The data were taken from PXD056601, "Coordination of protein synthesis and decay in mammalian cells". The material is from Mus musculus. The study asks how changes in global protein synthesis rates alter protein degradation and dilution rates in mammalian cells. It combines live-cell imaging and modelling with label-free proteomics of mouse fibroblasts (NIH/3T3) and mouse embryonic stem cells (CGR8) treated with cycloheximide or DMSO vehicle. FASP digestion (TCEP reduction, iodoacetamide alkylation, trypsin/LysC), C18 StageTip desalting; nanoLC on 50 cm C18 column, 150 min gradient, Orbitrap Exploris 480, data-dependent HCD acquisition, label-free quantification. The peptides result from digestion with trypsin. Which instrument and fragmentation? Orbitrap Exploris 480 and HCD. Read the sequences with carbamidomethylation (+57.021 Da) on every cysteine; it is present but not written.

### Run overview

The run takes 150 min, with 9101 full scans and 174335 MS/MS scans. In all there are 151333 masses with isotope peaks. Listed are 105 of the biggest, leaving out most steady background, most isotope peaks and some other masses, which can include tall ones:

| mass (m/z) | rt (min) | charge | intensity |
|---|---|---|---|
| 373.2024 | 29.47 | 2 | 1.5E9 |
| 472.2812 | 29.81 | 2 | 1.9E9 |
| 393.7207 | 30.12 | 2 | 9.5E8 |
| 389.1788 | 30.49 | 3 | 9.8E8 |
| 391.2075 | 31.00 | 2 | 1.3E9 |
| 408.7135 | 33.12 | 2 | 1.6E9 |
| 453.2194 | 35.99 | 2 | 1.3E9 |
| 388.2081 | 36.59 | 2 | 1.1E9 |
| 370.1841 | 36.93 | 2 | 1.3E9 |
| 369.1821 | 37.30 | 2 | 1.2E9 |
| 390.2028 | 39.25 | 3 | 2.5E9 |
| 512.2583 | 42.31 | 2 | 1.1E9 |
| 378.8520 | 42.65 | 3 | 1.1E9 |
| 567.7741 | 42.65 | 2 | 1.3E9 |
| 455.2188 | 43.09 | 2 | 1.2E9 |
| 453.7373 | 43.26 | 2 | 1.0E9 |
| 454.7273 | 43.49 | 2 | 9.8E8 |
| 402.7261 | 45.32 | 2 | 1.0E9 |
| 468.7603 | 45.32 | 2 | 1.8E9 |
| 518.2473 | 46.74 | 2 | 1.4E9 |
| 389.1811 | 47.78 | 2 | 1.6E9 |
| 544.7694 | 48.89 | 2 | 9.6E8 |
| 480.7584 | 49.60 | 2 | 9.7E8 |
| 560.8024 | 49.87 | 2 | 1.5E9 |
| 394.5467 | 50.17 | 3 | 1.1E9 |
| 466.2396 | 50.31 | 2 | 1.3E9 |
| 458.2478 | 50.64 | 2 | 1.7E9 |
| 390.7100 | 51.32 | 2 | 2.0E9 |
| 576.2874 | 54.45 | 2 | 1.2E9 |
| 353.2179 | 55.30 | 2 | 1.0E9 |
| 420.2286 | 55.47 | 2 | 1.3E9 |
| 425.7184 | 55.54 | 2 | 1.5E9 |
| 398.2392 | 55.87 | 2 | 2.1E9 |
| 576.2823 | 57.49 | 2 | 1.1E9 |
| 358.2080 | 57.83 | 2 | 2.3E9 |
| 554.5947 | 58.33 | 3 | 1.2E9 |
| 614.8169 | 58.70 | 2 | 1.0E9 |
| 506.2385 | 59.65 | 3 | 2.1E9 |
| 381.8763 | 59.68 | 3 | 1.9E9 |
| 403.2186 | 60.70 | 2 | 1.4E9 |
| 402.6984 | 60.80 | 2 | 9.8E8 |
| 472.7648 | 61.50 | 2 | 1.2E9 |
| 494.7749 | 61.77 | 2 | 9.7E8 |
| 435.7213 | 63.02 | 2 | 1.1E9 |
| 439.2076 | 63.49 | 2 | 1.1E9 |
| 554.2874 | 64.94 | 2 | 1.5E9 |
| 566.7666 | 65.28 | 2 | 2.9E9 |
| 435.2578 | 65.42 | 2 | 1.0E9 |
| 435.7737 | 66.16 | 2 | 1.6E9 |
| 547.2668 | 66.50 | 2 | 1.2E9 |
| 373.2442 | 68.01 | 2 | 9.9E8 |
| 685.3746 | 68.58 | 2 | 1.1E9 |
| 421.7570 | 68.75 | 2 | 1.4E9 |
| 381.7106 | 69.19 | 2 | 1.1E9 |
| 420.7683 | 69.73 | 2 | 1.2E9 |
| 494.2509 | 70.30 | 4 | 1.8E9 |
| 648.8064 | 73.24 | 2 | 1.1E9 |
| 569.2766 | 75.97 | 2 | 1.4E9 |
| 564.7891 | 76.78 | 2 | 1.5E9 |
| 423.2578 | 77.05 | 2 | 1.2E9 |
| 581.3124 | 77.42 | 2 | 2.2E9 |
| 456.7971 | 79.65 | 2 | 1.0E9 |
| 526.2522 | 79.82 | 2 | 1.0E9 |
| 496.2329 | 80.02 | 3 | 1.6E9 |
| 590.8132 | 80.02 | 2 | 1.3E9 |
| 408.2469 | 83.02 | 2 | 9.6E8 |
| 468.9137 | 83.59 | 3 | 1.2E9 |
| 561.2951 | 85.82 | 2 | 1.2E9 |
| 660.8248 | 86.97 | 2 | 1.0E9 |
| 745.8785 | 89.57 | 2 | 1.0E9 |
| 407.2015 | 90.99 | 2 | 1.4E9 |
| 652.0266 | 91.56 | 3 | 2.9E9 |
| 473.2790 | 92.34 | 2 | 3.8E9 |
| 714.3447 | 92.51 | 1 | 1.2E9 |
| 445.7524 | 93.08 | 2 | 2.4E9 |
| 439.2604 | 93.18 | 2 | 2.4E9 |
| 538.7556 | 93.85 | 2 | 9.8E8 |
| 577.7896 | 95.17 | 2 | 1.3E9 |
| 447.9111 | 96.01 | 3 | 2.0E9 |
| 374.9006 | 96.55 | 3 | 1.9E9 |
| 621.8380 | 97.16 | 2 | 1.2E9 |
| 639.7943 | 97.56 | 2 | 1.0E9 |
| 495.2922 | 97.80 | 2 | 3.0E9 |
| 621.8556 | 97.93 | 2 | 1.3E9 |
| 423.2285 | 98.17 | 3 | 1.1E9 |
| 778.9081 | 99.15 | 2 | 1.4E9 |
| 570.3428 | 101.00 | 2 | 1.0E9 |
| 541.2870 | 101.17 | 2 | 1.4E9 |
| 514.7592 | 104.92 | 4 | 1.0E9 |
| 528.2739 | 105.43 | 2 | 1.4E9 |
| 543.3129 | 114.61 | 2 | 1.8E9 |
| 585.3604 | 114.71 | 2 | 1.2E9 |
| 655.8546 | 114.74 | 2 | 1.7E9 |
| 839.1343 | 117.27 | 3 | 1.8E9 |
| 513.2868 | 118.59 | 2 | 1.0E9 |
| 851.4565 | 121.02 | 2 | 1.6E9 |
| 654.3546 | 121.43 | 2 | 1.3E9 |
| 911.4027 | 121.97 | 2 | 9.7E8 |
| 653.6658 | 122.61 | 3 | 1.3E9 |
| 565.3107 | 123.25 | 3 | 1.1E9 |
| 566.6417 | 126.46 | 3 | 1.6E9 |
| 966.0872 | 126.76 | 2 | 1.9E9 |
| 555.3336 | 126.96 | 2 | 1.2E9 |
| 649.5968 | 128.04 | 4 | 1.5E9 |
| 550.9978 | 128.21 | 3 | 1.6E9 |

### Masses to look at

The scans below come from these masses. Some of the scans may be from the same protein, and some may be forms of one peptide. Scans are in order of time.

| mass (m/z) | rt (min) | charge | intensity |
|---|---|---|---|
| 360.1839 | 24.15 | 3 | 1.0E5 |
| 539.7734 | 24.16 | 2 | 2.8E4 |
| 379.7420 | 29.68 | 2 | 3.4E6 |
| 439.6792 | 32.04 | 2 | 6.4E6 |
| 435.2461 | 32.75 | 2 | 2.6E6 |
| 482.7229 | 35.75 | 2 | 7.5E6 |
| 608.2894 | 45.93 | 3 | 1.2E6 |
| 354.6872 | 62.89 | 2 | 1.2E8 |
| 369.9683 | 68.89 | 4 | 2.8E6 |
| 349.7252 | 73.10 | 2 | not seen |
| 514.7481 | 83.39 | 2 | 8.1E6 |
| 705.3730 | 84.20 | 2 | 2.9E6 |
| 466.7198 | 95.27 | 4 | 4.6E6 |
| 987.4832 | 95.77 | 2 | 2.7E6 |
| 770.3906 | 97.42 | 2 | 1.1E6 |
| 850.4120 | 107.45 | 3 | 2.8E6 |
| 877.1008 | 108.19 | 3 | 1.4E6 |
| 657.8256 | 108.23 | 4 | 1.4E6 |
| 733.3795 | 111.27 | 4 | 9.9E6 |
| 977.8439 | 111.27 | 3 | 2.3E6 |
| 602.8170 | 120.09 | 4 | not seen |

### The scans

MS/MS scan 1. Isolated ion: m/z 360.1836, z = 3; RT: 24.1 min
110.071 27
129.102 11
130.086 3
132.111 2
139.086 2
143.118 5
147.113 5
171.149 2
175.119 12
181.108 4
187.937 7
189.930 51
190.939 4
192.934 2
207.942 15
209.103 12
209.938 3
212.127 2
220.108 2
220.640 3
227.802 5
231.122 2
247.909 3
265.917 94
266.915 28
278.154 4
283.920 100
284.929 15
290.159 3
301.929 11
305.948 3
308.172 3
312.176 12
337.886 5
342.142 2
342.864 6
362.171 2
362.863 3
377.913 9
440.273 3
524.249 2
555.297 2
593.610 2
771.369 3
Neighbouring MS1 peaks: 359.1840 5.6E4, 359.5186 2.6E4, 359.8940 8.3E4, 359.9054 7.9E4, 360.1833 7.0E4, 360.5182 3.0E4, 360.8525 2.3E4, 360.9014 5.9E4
Ion assignments: 175.119 y1 | 312.176 y2 | 440.273 y3 | 220.640 y3^2 | 555.297 y4 | 278.154 y4^2 | 771.369 y6 | 209.103 b2 | 308.172 b3 | 524.249 b5 | 212.127 y3-NH3^2 | 290.159 b3-H2O | 181.108 a2 | 110.071 imm. H
Proposed sequence: HAVTDDKHR
Probability correct: 99%
Runners-up: nothing close
Source protein: PHD finger protein 3 (Phf3, B2RQG2)

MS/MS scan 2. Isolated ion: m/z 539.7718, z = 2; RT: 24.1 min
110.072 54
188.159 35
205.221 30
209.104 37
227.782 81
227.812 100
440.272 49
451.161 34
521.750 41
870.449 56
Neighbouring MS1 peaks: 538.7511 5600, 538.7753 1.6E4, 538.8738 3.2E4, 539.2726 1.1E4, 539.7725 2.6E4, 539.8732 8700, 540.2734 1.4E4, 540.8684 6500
Ion assignments: 440.272 y3 | 870.449 y7 | 209.104 b2 | 110.072 imm. H
Proposed sequence: HAVTDDKHR
Probability correct: 90%
Runners-up: nothing close
Source protein: PHD finger protein 3 (Phf3, B2RQG2)

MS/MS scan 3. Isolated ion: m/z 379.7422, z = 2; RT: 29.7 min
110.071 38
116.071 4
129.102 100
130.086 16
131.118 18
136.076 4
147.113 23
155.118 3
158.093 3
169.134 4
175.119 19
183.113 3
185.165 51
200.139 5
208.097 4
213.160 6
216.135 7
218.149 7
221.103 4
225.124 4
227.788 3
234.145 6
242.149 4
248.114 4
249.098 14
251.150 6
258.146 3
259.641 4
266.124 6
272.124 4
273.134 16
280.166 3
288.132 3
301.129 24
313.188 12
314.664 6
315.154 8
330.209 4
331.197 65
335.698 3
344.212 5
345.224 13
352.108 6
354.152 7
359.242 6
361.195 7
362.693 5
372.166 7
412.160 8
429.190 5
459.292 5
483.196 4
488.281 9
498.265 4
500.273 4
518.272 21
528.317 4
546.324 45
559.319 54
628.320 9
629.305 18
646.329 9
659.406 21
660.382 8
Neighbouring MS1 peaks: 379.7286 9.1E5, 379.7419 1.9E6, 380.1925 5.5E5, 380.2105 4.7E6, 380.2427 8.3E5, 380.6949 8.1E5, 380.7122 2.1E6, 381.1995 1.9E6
Ion assignments: 147.113 y1 | 234.145 y2 | 331.197 y3 | 459.292 y4 | 546.324 y5 | 659.406 y6 | 330.209 y6^2 | 213.160 b2 | 129.102 y1-H2O | 130.086 y1-NH3 | 216.135 y2-H2O | 313.188 y3-H2O | 528.317 y5-H2O | 185.165 a2
Proposed sequence: VISKPSK
Probability correct: 99%
Runners-up: nothing close
Source protein: Recombining binding protein suppressor of hairless (Rbpj, P31266)

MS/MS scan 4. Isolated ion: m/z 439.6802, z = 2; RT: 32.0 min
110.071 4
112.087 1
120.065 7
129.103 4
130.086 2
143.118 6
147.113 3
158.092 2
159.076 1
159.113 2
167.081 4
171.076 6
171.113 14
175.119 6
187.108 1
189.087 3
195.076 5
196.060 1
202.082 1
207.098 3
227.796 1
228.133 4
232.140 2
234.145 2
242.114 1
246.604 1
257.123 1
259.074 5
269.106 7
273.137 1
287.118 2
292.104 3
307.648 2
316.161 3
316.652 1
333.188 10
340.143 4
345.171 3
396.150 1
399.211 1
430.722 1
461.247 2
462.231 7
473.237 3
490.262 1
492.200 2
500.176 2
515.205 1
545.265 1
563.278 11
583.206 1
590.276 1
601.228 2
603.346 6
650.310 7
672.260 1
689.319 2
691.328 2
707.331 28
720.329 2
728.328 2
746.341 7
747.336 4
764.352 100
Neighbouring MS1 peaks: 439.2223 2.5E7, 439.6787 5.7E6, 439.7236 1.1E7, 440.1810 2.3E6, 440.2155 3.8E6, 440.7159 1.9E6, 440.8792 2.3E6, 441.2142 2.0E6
Ion assignments: 120.065 y1 | 207.098 y2 | 269.106 b2 | 340.143 b3 | 500.176 b4 | 601.228 b5 | 672.260 b6 | 189.087 y2-H2O | 583.206 b5-H2O | 292.104 b5-H2O^2 | 110.071 imm. H
Proposed sequence: MHACTAST
Probability correct: 90%
Runners-up: nothing close
Source protein: Serine/threonine-protein kinase Nek7 (Nek7, Q9ES74)
Probably co-isolated: IGGSTETGR/2 at m/z 439.22, with 171.113 b2 | 175.119 y1 | 228.133 b3 | 232.140 y2 | 333.188 y3 | 462.231 y4 | 563.278 y5 | 650.310 y6 | 707.331 y7 | 764.352 y8

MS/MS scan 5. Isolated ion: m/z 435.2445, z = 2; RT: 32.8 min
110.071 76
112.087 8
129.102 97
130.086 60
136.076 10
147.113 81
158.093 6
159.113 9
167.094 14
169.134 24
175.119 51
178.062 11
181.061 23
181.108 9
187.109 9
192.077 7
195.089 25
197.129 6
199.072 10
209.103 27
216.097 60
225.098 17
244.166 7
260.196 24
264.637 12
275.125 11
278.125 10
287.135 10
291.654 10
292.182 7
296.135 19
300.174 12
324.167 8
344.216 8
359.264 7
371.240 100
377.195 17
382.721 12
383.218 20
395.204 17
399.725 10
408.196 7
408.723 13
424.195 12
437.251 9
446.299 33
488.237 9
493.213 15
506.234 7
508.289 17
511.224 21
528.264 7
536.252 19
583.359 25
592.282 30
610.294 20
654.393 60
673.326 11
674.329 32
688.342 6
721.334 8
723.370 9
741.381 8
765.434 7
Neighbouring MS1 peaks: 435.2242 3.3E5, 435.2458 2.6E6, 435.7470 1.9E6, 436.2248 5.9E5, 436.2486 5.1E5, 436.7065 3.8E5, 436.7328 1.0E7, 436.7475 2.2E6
Ion assignments: 147.113 y1 | 260.196 y2 | 359.264 y3 | 446.299 y4 | 583.359 y5 | 292.182 y5^2 | 654.393 y6 | 216.097 b2 | 287.135 b3 | 424.195 b4 | 511.224 b5 | 610.294 b6 | 723.370 b7 | 129.102 y1-H2O | 130.086 y1-NH3 | 382.721 y7-H2O^2 | 383.218 y7-NH3^2 | 199.072 b2-NH3 | 493.213 b5-H2O | 592.282 b6-H2O | 159.113 int SV-CO | 181.108 int AH-CO | 187.109 int SV | 209.103 int AH | 225.098 int HS | 278.125 int AHS-H2O | 296.135 int AHS | 324.167 int HSV | 395.204 int AHSV | 437.251 int HSVL | 110.071 imm. H
Proposed sequence: SQAHSVLK
Probability correct: 99%
Runners-up: nothing close
Source protein: PHD finger protein 3 (Phf3, B2RQG2)

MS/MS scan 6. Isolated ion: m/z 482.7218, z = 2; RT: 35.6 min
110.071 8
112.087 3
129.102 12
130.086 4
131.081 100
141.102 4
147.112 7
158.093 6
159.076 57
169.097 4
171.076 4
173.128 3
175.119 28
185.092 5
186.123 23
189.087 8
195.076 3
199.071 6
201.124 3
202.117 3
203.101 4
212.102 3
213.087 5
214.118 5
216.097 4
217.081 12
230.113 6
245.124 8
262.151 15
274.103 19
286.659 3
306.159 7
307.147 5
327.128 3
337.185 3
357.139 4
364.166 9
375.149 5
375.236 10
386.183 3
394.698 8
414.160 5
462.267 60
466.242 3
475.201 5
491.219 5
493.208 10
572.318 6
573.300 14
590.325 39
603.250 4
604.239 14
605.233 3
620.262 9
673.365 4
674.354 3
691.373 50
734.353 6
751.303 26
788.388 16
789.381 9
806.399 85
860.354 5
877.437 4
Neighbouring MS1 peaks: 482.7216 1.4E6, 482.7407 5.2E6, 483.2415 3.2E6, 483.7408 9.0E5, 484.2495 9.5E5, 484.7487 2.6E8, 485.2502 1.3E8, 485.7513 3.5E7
Ion assignments: 147.112 y1 | 307.147 y2 | 364.166 y3 | 493.208 y4 | 734.353 y6 | 129.102 y1-H2O | 130.086 y1-NH3 | 475.201 y4-H2O | 603.250 y5-H2O | 604.239 y5-NH3 | 213.087 b2-H2O | 203.101 a2
Proposed sequence: ETLQEGCK
Probability correct: 90%
Runners-up: nothing close
Source protein: Tetratricopeptide repeat protein 33 (Ttc33, Q9D6K7)
Probably co-isolated: SADTQSISR/2 at m/z 482.74, with 159.076 b2 | 175.119 y1 | 262.151 y2 | 274.103 b3 | 375.149 b4 | 375.236 y3 | 462.267 y4 | 590.325 y5 | 691.373 y6 | 806.399 y7 | 877.437 y8

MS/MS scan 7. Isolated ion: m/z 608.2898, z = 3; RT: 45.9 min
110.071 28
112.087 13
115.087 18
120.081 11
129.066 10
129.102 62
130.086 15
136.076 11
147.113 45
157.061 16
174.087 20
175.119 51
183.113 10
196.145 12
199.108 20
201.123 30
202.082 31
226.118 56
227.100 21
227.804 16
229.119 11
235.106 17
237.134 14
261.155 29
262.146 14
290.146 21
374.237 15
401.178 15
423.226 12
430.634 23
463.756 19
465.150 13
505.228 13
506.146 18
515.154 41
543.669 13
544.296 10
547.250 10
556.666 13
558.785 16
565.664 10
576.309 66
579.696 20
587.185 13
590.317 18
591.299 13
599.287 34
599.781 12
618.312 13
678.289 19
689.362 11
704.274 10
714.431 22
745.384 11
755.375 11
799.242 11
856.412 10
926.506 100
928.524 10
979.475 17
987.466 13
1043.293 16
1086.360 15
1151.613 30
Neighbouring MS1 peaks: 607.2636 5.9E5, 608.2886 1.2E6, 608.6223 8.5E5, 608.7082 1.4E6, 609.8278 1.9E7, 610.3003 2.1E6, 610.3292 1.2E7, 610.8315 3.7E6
Ion assignments: 147.113 y1 | 714.431 y6 | 926.506 y8 | 463.756 y8^2 | 1151.613 y10 | 576.309 y10^2 | 689.362 y12^2 | 202.082 b2 | 129.102 y1-H2O | 130.086 y1-NH3 | 174.087 a2 | 112.087 imm. R-NH3
Proposed sequence: NSDEPEPQPDSQRPVK
Probability correct: 90%
Runners-up: nothing close
Source protein: a variant or close relative of PHD finger protein 3 (Phf3, B2RQG2)

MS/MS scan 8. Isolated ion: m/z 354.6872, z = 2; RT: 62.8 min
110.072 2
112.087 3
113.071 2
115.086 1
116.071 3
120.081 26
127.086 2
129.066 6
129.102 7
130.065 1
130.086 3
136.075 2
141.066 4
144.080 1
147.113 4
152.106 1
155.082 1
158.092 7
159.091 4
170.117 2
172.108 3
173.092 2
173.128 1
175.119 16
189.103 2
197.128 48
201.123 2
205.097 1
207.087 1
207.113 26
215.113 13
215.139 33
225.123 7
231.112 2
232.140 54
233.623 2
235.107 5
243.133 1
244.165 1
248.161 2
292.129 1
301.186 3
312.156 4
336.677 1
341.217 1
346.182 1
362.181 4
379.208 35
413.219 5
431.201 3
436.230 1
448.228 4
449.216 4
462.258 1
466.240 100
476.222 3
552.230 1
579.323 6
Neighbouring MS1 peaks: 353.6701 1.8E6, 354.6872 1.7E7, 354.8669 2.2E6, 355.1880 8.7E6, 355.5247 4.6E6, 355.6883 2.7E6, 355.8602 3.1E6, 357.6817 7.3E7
Ion assignments: none made
Proposed sequence: unknown

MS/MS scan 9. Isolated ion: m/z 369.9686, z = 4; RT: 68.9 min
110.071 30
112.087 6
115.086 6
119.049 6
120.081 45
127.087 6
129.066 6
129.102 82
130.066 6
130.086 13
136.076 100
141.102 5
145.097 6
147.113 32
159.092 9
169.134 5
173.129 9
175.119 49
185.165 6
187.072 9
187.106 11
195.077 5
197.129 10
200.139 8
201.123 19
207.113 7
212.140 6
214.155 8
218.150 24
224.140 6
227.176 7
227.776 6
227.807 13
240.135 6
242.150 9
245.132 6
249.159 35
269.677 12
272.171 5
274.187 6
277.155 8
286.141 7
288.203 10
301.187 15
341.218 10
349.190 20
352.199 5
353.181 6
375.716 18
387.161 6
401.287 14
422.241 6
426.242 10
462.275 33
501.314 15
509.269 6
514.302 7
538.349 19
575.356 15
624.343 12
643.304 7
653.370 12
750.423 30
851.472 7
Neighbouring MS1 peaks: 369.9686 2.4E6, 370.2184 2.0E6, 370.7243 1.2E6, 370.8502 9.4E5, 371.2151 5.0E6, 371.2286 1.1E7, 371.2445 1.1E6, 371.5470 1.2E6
Ion assignments: 175.119 y1 | 288.203 y2 | 401.287 y3 | 538.349 y4 | 269.677 y4^2 | 653.370 y5 | 750.423 y6 | 375.716 y6^2 | 851.472 y7 | 426.242 y7^2 | 422.241 y11^3 | 624.343 y11-NH3^2 | 185.165 a2 | 286.141 int GEV | 110.071 imm. H | 112.087 imm. R-NH3
Proposed sequence: VLKGEVTPDHLIR
Probability correct: 99%
Runners-up: nothing close
Source protein: PHD finger protein 3 (Phf3, B2RQG2)

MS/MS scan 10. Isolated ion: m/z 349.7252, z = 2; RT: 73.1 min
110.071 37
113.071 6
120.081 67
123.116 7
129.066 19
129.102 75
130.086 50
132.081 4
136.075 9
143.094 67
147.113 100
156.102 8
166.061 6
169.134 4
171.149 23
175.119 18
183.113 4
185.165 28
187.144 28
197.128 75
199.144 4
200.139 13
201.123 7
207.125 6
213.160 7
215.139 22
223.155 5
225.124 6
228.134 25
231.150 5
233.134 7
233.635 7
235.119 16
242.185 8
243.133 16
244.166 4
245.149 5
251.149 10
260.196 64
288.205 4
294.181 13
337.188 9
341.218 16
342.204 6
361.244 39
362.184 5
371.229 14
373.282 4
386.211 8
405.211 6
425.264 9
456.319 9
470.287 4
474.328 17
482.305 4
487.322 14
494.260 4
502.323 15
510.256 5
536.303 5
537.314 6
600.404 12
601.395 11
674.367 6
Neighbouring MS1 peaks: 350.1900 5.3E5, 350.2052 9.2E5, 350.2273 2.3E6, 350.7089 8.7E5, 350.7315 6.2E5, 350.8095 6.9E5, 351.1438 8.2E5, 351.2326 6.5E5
Ion assignments: none made
Proposed sequence: unknown

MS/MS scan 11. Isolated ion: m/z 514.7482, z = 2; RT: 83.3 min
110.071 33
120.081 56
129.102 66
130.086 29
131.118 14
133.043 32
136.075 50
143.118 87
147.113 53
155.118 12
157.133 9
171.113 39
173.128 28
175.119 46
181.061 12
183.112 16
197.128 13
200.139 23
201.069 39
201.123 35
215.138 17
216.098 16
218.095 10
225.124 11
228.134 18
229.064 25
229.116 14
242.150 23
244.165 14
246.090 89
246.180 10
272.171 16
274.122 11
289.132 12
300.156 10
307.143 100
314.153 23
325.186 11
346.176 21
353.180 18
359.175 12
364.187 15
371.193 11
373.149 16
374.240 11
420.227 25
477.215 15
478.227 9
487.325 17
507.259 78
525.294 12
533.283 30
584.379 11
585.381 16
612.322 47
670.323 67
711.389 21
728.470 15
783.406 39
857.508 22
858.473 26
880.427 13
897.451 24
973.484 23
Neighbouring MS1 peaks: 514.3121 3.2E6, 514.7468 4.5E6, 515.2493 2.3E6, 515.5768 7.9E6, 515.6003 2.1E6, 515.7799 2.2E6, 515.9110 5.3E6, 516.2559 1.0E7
Ion assignments: 147.113 y1 | 307.143 y2 | 420.227 y3 | 507.259 y4 | 670.323 y5 | 783.406 y6 | 897.451 y7 | 246.090 b2 | 359.175 b3 | 129.102 y1-H2O | 130.086 y1-NH3 | 289.132 y2-H2O | 880.427 y7-NH3 | 229.064 b2-NH3 | 218.095 a2 | 346.176 int LYS-H2O | 364.187 int LYS | 478.227 int NLYS | 133.043 imm. C(cam) | 136.075 imm. Y
Proposed sequence: MNLYSLCK
Probability correct: 99%
Runners-up: nothing close
Source protein: Serine/threonine-protein kinase Nek7 (Nek7, Q9ES74)
Probably co-isolated: AVELQLQVK/2 at m/z 514.31, with 171.113 b2 | 246.180 y2 | 300.156 b3 | 374.240 y3 | 487.325 y4 | 728.470 y6 | 857.508 y7

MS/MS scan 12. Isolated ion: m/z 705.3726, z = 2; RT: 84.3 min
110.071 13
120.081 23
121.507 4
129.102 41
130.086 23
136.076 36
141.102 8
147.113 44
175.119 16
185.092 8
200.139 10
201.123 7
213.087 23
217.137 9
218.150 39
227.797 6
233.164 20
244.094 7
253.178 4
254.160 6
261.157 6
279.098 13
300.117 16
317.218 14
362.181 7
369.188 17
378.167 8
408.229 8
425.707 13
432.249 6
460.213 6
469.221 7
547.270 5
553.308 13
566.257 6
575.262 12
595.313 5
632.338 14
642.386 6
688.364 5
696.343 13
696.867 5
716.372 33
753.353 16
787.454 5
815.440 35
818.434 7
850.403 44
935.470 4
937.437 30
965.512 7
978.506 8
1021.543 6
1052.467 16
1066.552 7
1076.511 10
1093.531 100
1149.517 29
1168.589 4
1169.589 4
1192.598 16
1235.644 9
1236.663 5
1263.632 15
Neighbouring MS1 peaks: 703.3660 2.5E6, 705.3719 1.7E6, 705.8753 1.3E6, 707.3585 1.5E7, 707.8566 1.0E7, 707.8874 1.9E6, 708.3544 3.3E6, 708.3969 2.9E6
Ion assignments: 147.113 y1 | 218.150 y2 | 317.218 y3 | 432.249 y4 | 595.313 y5 | 254.160 b2 | 369.188 b3 | 553.308 b5 | 716.372 b6 | 815.440 b7 | 408.229 b7^2 | 978.506 b8 | 1093.531 b9 | 547.270 b9^2 | 1192.598 b10 | 1263.632 b11 | 129.102 y1-H2O | 130.086 y1-NH3 | 200.139 y2-H2O | 201.123 y2-NH3 | 1076.511 b9-NH3 | 1235.644 a11 | 696.867 p-NH3^2 | 185.092 int PD-CO | 213.087 int PD | 279.098 int YD | 378.167 int VYD | 136.076 imm. Y
Proposed sequence: RPDIAYVYDVAK
Probability correct: 99%
Runners-up: nothing close
Source protein: Serine/threonine-protein kinase Nek7 (Nek7, Q9ES74)

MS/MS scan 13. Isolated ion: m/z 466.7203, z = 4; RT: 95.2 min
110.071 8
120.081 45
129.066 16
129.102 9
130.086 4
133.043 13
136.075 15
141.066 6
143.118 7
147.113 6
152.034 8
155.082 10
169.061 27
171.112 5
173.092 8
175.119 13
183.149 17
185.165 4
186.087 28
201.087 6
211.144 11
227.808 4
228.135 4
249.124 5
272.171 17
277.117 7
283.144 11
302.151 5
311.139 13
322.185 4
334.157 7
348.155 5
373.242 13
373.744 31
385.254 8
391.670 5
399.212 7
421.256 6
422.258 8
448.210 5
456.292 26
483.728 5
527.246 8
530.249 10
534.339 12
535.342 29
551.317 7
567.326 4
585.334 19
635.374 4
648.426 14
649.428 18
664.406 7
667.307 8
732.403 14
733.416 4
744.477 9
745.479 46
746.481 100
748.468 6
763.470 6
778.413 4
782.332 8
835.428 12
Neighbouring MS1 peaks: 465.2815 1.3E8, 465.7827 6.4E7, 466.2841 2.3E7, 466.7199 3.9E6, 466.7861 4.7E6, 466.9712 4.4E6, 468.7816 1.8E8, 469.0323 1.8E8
Ion assignments: 175.119 y1 | 399.212 y3 | 530.249 y4 | 667.307 y5 | 334.157 y5^2 | 782.332 y6 | 391.670 y6^2 | 448.210 y7^2 | 483.728 y8^2 | 527.246 y9^2 | 311.139 b2 | 283.144 a2 | 110.071 imm. H | 120.081 imm. F | 133.043 imm. C(cam) | 136.075 imm. Y
Proposed sequence: YFVQLCSALDHMHSR
Probability correct: 99%
Runners-up: nothing close
Source protein: Serine/threonine-protein kinase Nek7 (Nek7, Q9ES74)

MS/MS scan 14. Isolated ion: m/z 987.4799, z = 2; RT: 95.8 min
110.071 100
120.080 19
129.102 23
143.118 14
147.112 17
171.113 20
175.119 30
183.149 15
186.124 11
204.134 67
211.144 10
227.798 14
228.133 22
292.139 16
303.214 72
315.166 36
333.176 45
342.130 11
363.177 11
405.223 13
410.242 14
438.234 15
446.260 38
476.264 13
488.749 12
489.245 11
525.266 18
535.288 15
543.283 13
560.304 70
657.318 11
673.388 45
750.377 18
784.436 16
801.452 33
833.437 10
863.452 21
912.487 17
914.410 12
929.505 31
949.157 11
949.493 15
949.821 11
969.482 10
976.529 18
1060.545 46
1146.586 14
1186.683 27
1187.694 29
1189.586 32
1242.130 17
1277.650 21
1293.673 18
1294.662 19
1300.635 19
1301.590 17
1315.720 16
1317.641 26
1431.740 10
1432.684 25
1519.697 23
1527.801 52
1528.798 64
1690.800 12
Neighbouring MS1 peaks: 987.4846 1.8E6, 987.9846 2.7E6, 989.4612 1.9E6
Ion assignments: 147.112 y1 | 204.134 y2 | 333.176 y3 | 446.260 y4 | 560.304 y5 | 673.388 y6 | 801.452 y7 | 929.505 y8 | 1060.545 y9 | 1189.586 y10 | 1317.641 y11 | 1432.684 y12 | 1519.697 y13 | 171.113 b2 | 657.318 b7 | 129.102 y1-H2O | 186.124 y2-H2O | 315.166 y3-H2O | 438.234 b5-NH3 | 525.266 b6-NH3 | 143.118 a2 | 228.133 int LN
Proposed sequence: IGIGNSDQEMQQLNLEGK
Probability correct: 99%
Runners-up: nothing close
Source protein: Recombining binding protein suppressor of hairless (Rbpj, P31266)

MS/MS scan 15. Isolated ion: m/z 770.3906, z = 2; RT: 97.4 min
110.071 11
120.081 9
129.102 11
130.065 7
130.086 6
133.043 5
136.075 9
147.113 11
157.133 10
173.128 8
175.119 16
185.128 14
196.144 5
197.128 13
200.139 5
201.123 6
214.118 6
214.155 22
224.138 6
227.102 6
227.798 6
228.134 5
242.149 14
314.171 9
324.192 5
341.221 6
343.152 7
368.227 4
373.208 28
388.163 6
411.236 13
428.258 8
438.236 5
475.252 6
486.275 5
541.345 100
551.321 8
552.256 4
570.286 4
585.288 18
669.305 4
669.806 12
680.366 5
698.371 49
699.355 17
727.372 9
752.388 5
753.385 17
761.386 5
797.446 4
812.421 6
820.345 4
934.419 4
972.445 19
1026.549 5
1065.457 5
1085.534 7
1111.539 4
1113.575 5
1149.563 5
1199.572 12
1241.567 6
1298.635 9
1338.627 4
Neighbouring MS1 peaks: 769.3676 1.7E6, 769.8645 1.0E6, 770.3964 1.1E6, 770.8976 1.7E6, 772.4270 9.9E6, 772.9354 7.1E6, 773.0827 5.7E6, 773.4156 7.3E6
Ion assignments: 147.113 y1 | 373.208 y3 | 585.288 y5 | 812.421 y7 | 972.445 y8 | 1085.534 y9 | 1199.572 y10 | 1298.635 y11 | 242.149 b2 | 341.221 b3 | 129.102 y1-H2O | 130.086 y1-NH3 | 224.138 b2-H2O | 324.192 b3-NH3 | 438.236 b4-NH3 | 551.321 b5-NH3 | 1149.563 b10-H2O | 214.155 a2 | 761.386 p-H2O^2 | 388.163 int NIC | 133.043 imm. C(cam)
Proposed sequence: QLVNICINPDPEK
Probability correct: 90%
Runners-up: nothing close
Source protein: Serine/threonine-protein kinase Nek7 (Nek7, Q9ES74)

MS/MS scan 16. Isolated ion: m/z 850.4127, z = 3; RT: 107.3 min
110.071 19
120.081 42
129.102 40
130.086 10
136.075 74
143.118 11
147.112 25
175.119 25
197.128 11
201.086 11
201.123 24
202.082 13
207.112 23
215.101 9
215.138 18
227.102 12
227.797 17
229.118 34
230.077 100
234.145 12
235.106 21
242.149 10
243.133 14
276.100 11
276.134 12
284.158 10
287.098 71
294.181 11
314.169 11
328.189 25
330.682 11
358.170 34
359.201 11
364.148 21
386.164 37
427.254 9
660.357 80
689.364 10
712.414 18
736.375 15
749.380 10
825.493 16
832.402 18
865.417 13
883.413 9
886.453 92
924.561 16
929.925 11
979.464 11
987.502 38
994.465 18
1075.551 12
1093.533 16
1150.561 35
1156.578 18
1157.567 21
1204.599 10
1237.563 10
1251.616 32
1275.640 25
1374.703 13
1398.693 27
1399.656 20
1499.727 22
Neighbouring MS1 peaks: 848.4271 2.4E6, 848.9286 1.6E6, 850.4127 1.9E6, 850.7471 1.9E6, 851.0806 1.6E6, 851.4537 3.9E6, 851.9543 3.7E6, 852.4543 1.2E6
Ion assignments: 660.357 y6 | 330.682 y6^2 | 886.453 y8 | 987.502 y9 | 1150.561 y10 | 1251.616 y11 | 1499.727 y13 | 230.077 b2 | 287.098 b3 | 386.164 b4 | 202.082 a2 | 358.170 a4 | 197.128 int LT-H2O | 201.123 int SL | 215.138 int LT | 227.102 int PE | 110.071 imm. H | 120.081 imm. F | 136.075 imm. Y
Proposed sequence: NDGVIYSTSLTFTYTPEPGPRPH
Probability correct: 90%
Runners-up: nothing close
Source protein: Recombining binding protein suppressor of hairless (Rbpj, P31266)

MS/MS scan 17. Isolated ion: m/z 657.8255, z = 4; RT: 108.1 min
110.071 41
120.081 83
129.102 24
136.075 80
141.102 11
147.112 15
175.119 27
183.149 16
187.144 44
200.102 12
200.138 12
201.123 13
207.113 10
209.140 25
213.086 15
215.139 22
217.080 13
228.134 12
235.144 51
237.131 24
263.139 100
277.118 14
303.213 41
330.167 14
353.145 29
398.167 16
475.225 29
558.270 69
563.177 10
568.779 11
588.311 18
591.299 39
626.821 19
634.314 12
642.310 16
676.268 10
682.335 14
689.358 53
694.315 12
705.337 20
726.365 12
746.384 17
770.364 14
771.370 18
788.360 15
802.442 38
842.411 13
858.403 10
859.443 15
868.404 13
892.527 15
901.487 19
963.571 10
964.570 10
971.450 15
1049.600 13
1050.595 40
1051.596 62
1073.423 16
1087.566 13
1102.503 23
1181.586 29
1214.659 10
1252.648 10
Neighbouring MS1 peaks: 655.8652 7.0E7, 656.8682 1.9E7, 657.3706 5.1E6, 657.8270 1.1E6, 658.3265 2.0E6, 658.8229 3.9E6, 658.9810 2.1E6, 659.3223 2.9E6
Ion assignments: 175.119 y1 | 303.213 y2 | 634.314 y5 | 771.370 y6 | 842.411 y7 | 971.450 y8 | 1181.586 y10 | 591.299 y10^2 | 626.821 y11^2 | 726.365 y13^2 | 217.080 b2 | 330.167 b3 | 558.270 b5 | 788.360 b7 | 682.335 y12-NH3^2 | 770.364 b7-H2O | 110.071 imm. H | 120.081 imm. F
Proposed sequence: TDILDTEIFEAQAPIEAHSEDKR
Probability correct: 99%
Runners-up: nothing close
Source protein: PHD finger protein 3 (Phf3, B2RQG2)

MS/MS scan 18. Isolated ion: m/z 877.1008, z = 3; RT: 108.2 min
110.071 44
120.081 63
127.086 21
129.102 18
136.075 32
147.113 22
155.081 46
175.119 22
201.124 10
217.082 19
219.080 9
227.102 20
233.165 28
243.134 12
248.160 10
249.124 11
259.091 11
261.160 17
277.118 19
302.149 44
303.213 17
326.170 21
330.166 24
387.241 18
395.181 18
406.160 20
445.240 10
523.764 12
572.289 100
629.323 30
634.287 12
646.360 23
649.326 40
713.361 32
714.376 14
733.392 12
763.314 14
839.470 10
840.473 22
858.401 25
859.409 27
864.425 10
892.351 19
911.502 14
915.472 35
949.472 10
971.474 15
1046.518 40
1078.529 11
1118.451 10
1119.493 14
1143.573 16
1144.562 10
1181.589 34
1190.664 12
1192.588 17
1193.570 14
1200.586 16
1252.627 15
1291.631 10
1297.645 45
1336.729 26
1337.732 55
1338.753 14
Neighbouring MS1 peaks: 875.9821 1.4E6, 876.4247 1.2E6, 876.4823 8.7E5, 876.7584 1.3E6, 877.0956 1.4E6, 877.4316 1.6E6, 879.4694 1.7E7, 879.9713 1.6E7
Ion assignments: 175.119 y1 | 303.213 y2 | 1181.589 y10 | 1252.627 y11 | 864.425 y15^2 | 217.082 b2 | 330.166 b3 | 110.071 imm. H | 120.081 imm. F
Proposed sequence: TDILDTEIFEAQAPIEAHSEDKR with an M+1 precursor
Probability correct: 85%
Runners-up: nothing close
Source protein: PHD finger protein 3 (Phf3, B2RQG2)

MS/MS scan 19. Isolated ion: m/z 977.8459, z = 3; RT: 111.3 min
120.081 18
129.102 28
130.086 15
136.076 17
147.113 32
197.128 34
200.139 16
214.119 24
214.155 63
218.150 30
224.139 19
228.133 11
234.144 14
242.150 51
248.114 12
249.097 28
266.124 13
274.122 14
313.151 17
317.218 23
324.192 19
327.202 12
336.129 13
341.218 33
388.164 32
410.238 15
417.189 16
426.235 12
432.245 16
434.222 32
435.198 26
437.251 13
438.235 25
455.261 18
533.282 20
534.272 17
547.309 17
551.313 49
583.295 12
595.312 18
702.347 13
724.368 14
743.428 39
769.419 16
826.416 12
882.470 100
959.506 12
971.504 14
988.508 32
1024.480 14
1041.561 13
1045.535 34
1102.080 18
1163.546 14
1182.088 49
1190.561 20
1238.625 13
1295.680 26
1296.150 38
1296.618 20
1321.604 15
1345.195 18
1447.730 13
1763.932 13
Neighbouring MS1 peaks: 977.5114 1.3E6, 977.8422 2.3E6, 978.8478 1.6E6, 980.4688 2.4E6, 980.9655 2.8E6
Ion assignments: 147.113 y1 | 218.150 y2 | 317.218 y3 | 432.245 y4 | 595.312 y5 | 1041.561 y9 | 769.419 y13^2 | 1763.932 y15 | 882.470 y15^2 | 988.508 y17^2 | 1045.535 y18^2 | 1102.080 y19^2 | 1182.088 y20^2 | 1238.625 y21^2 | 1345.195 y23^2 | 242.150 b2 | 341.218 b3 | 455.261 b4 | 129.102 y1-H2O | 130.086 y1-NH3 | 200.139 y2-H2O | 224.139 b2-H2O | 324.192 b3-NH3 | 437.251 b4-H2O | 438.235 b4-NH3 | 551.313 b5-NH3 | 214.155 a2 | 971.504 p-H2O^3 | 214.119 int VN | 228.133 int NI | 274.122 int IC | 327.202 int LVN | 388.164 int NIC | 136.076 imm. Y
Proposed sequence: QLVNICINPDPEKRPDIAYVYDVAK with an M+1 precursor
Probability correct: 99%
Runners-up: nothing close
Source protein: Serine/threonine-protein kinase Nek7 (Nek7, Q9ES74)

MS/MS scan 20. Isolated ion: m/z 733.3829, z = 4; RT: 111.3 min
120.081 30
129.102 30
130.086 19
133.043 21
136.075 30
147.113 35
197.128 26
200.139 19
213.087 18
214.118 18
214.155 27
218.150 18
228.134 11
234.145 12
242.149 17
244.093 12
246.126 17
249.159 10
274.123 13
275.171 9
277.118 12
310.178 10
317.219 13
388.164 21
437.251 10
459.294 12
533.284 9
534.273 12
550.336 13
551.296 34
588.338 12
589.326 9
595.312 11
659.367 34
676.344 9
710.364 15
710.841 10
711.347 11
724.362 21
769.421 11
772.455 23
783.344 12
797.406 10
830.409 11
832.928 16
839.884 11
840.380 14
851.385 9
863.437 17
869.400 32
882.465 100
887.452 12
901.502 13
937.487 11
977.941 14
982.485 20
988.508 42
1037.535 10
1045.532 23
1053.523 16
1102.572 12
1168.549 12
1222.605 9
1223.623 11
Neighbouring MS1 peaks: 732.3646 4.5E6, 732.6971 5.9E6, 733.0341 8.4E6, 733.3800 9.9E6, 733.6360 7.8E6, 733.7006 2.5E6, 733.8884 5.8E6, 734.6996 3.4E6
Relative to scan 12, this peptide measures about 1520.77 Da heavier. The peaks in common include that scan's y1, y2, y3 and y5.
Ion assignments: 147.113 y1 | 218.150 y2 | 317.219 y3 | 595.312 y5 | 769.421 y13^2 | 882.465 y15^2 | 988.508 y17^2 | 1045.532 y18^2 | 242.149 b2 | 1037.535 b18^2 | 129.102 y1-H2O | 130.086 y1-NH3 | 200.139 y2-H2O | 437.251 b4-H2O | 550.336 b5-H2O | 710.364 b6-H2O | 711.347 b6-NH3 | 937.487 b8-H2O | 214.155 a2 | 388.164 int NIC | 133.043 imm. C(cam) | 136.075 imm. Y
Proposed sequence: QLVNICINPDPEKRPDIAYVYDVAK
Probability correct: 90%
Runners-up: nothing close
Source protein: Serine/threonine-protein kinase Nek7 (Nek7, Q9ES74)

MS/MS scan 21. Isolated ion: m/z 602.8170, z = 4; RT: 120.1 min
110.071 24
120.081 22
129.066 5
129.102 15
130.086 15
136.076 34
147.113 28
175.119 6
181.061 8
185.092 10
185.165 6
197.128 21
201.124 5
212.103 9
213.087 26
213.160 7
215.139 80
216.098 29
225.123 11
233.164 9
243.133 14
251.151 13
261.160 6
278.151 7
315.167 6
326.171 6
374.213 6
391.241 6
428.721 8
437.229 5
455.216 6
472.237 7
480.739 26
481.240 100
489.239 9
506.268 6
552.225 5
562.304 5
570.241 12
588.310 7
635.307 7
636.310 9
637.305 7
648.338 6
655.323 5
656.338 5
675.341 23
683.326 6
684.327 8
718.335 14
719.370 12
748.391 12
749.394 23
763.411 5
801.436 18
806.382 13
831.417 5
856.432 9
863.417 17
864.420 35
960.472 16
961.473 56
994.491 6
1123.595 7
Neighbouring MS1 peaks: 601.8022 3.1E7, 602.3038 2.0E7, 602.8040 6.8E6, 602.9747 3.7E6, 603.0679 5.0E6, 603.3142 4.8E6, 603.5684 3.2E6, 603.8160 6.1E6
Ion assignments: 147.113 y1 | 648.338 y6 | 719.370 y7 | 856.432 y8 | 428.721 y8^2 | 1123.595 y11 | 562.304 y11^2 | 216.098 b2 | 315.167 b3 | 129.102 y1-H2O | 130.086 y1-NH3 | 110.071 imm. H | 120.081 imm. F
Proposed sequence: SQVLLSLHEMFPAVHAAEMAVK
Probability correct: 90%
Runners-up: nothing close
Source protein: Tetratricopeptide repeat protein 33 (Ttc33, Q9D6K7)
Probably co-isolated: ELPDLEDLMK/2 at m/z 601.80, with 243.133 b2 | 278.151 y2 | 455.216 b4 | 506.268 y4 | 635.307 y5 | 748.391 y6 | 863.417 y7 | 960.472 y8

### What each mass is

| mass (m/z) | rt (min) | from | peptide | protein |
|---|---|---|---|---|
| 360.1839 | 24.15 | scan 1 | HAVTDDKHR | Phf3 |
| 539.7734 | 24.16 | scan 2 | HAVTDDKHR | Phf3 |
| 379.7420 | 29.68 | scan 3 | VISKPSK | Rbpj |
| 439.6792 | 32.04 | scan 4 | MHACTAST | Nek7 |
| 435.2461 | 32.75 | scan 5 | SQAHSVLK | Phf3 |
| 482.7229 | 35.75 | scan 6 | ETLQEGCK | Ttc33 |
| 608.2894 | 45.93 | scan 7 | NSDEPEPQPDSQRPVK | a variant or close relative of Phf3 |
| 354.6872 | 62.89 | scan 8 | not assigned | - |
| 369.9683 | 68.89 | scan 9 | VLKGEVTPDHLIR | Phf3 |
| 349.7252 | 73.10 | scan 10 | not assigned | - |
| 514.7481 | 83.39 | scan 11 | MNLYSLCK | Nek7 |
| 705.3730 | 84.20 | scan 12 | RPDIAYVYDVAK | Nek7 |
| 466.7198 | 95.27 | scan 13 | YFVQLCSALDHMHSR | Nek7 |
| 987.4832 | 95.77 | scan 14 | IGIGNSDQEMQQLNLEGK | Rbpj |
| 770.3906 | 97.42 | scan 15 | QLVNICINPDPEK | Nek7 |
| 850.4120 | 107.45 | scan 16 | NDGVIYSTSLTFTYTPEPGPRPH | Rbpj |
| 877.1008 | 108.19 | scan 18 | TDILDTEIFEAQAPIEAHSEDKR with an M+1 precursor | Phf3 |
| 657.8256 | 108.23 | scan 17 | TDILDTEIFEAQAPIEAHSEDKR | Phf3 |
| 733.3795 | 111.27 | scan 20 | QLVNICINPDPEKRPDIAYVYDVAK | Nek7 |
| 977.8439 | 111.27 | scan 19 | QLVNICINPDPEKRPDIAYVYDVAK with an M+1 precursor | Nek7 |
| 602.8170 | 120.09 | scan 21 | SQVLLSLHEMFPAVHAAEMAVK | Ttc33 |

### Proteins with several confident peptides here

- Scans 1, 2, 5, 7, 9, 17 and 18: 5 peptides of PHD finger protein 3 (Phf3, B2RQG2) or of its close relatives.
- Scans 3, 14 and 16: 3 peptides of Recombining binding protein suppressor of hairless (Rbpj, P31266). These scans cover residues 129-146, 189-195 and 457-479 of its 526 residues.
- Scans 4, 11, 12, 13, 15, 19 and 20: 6 peptides of Serine/threonine-protein kinase Nek7 (Nek7, Q9ES74). These scans cover residues 141-155, 241-248, 269-293 and 295-302 of its 302 residues.
- Scans 6 and 21: 2 peptides of Tetratricopeptide repeat protein 33 (Ttc33, Q9D6K7). These scans cover residues 49-56 and 100-121 of its 262 residues.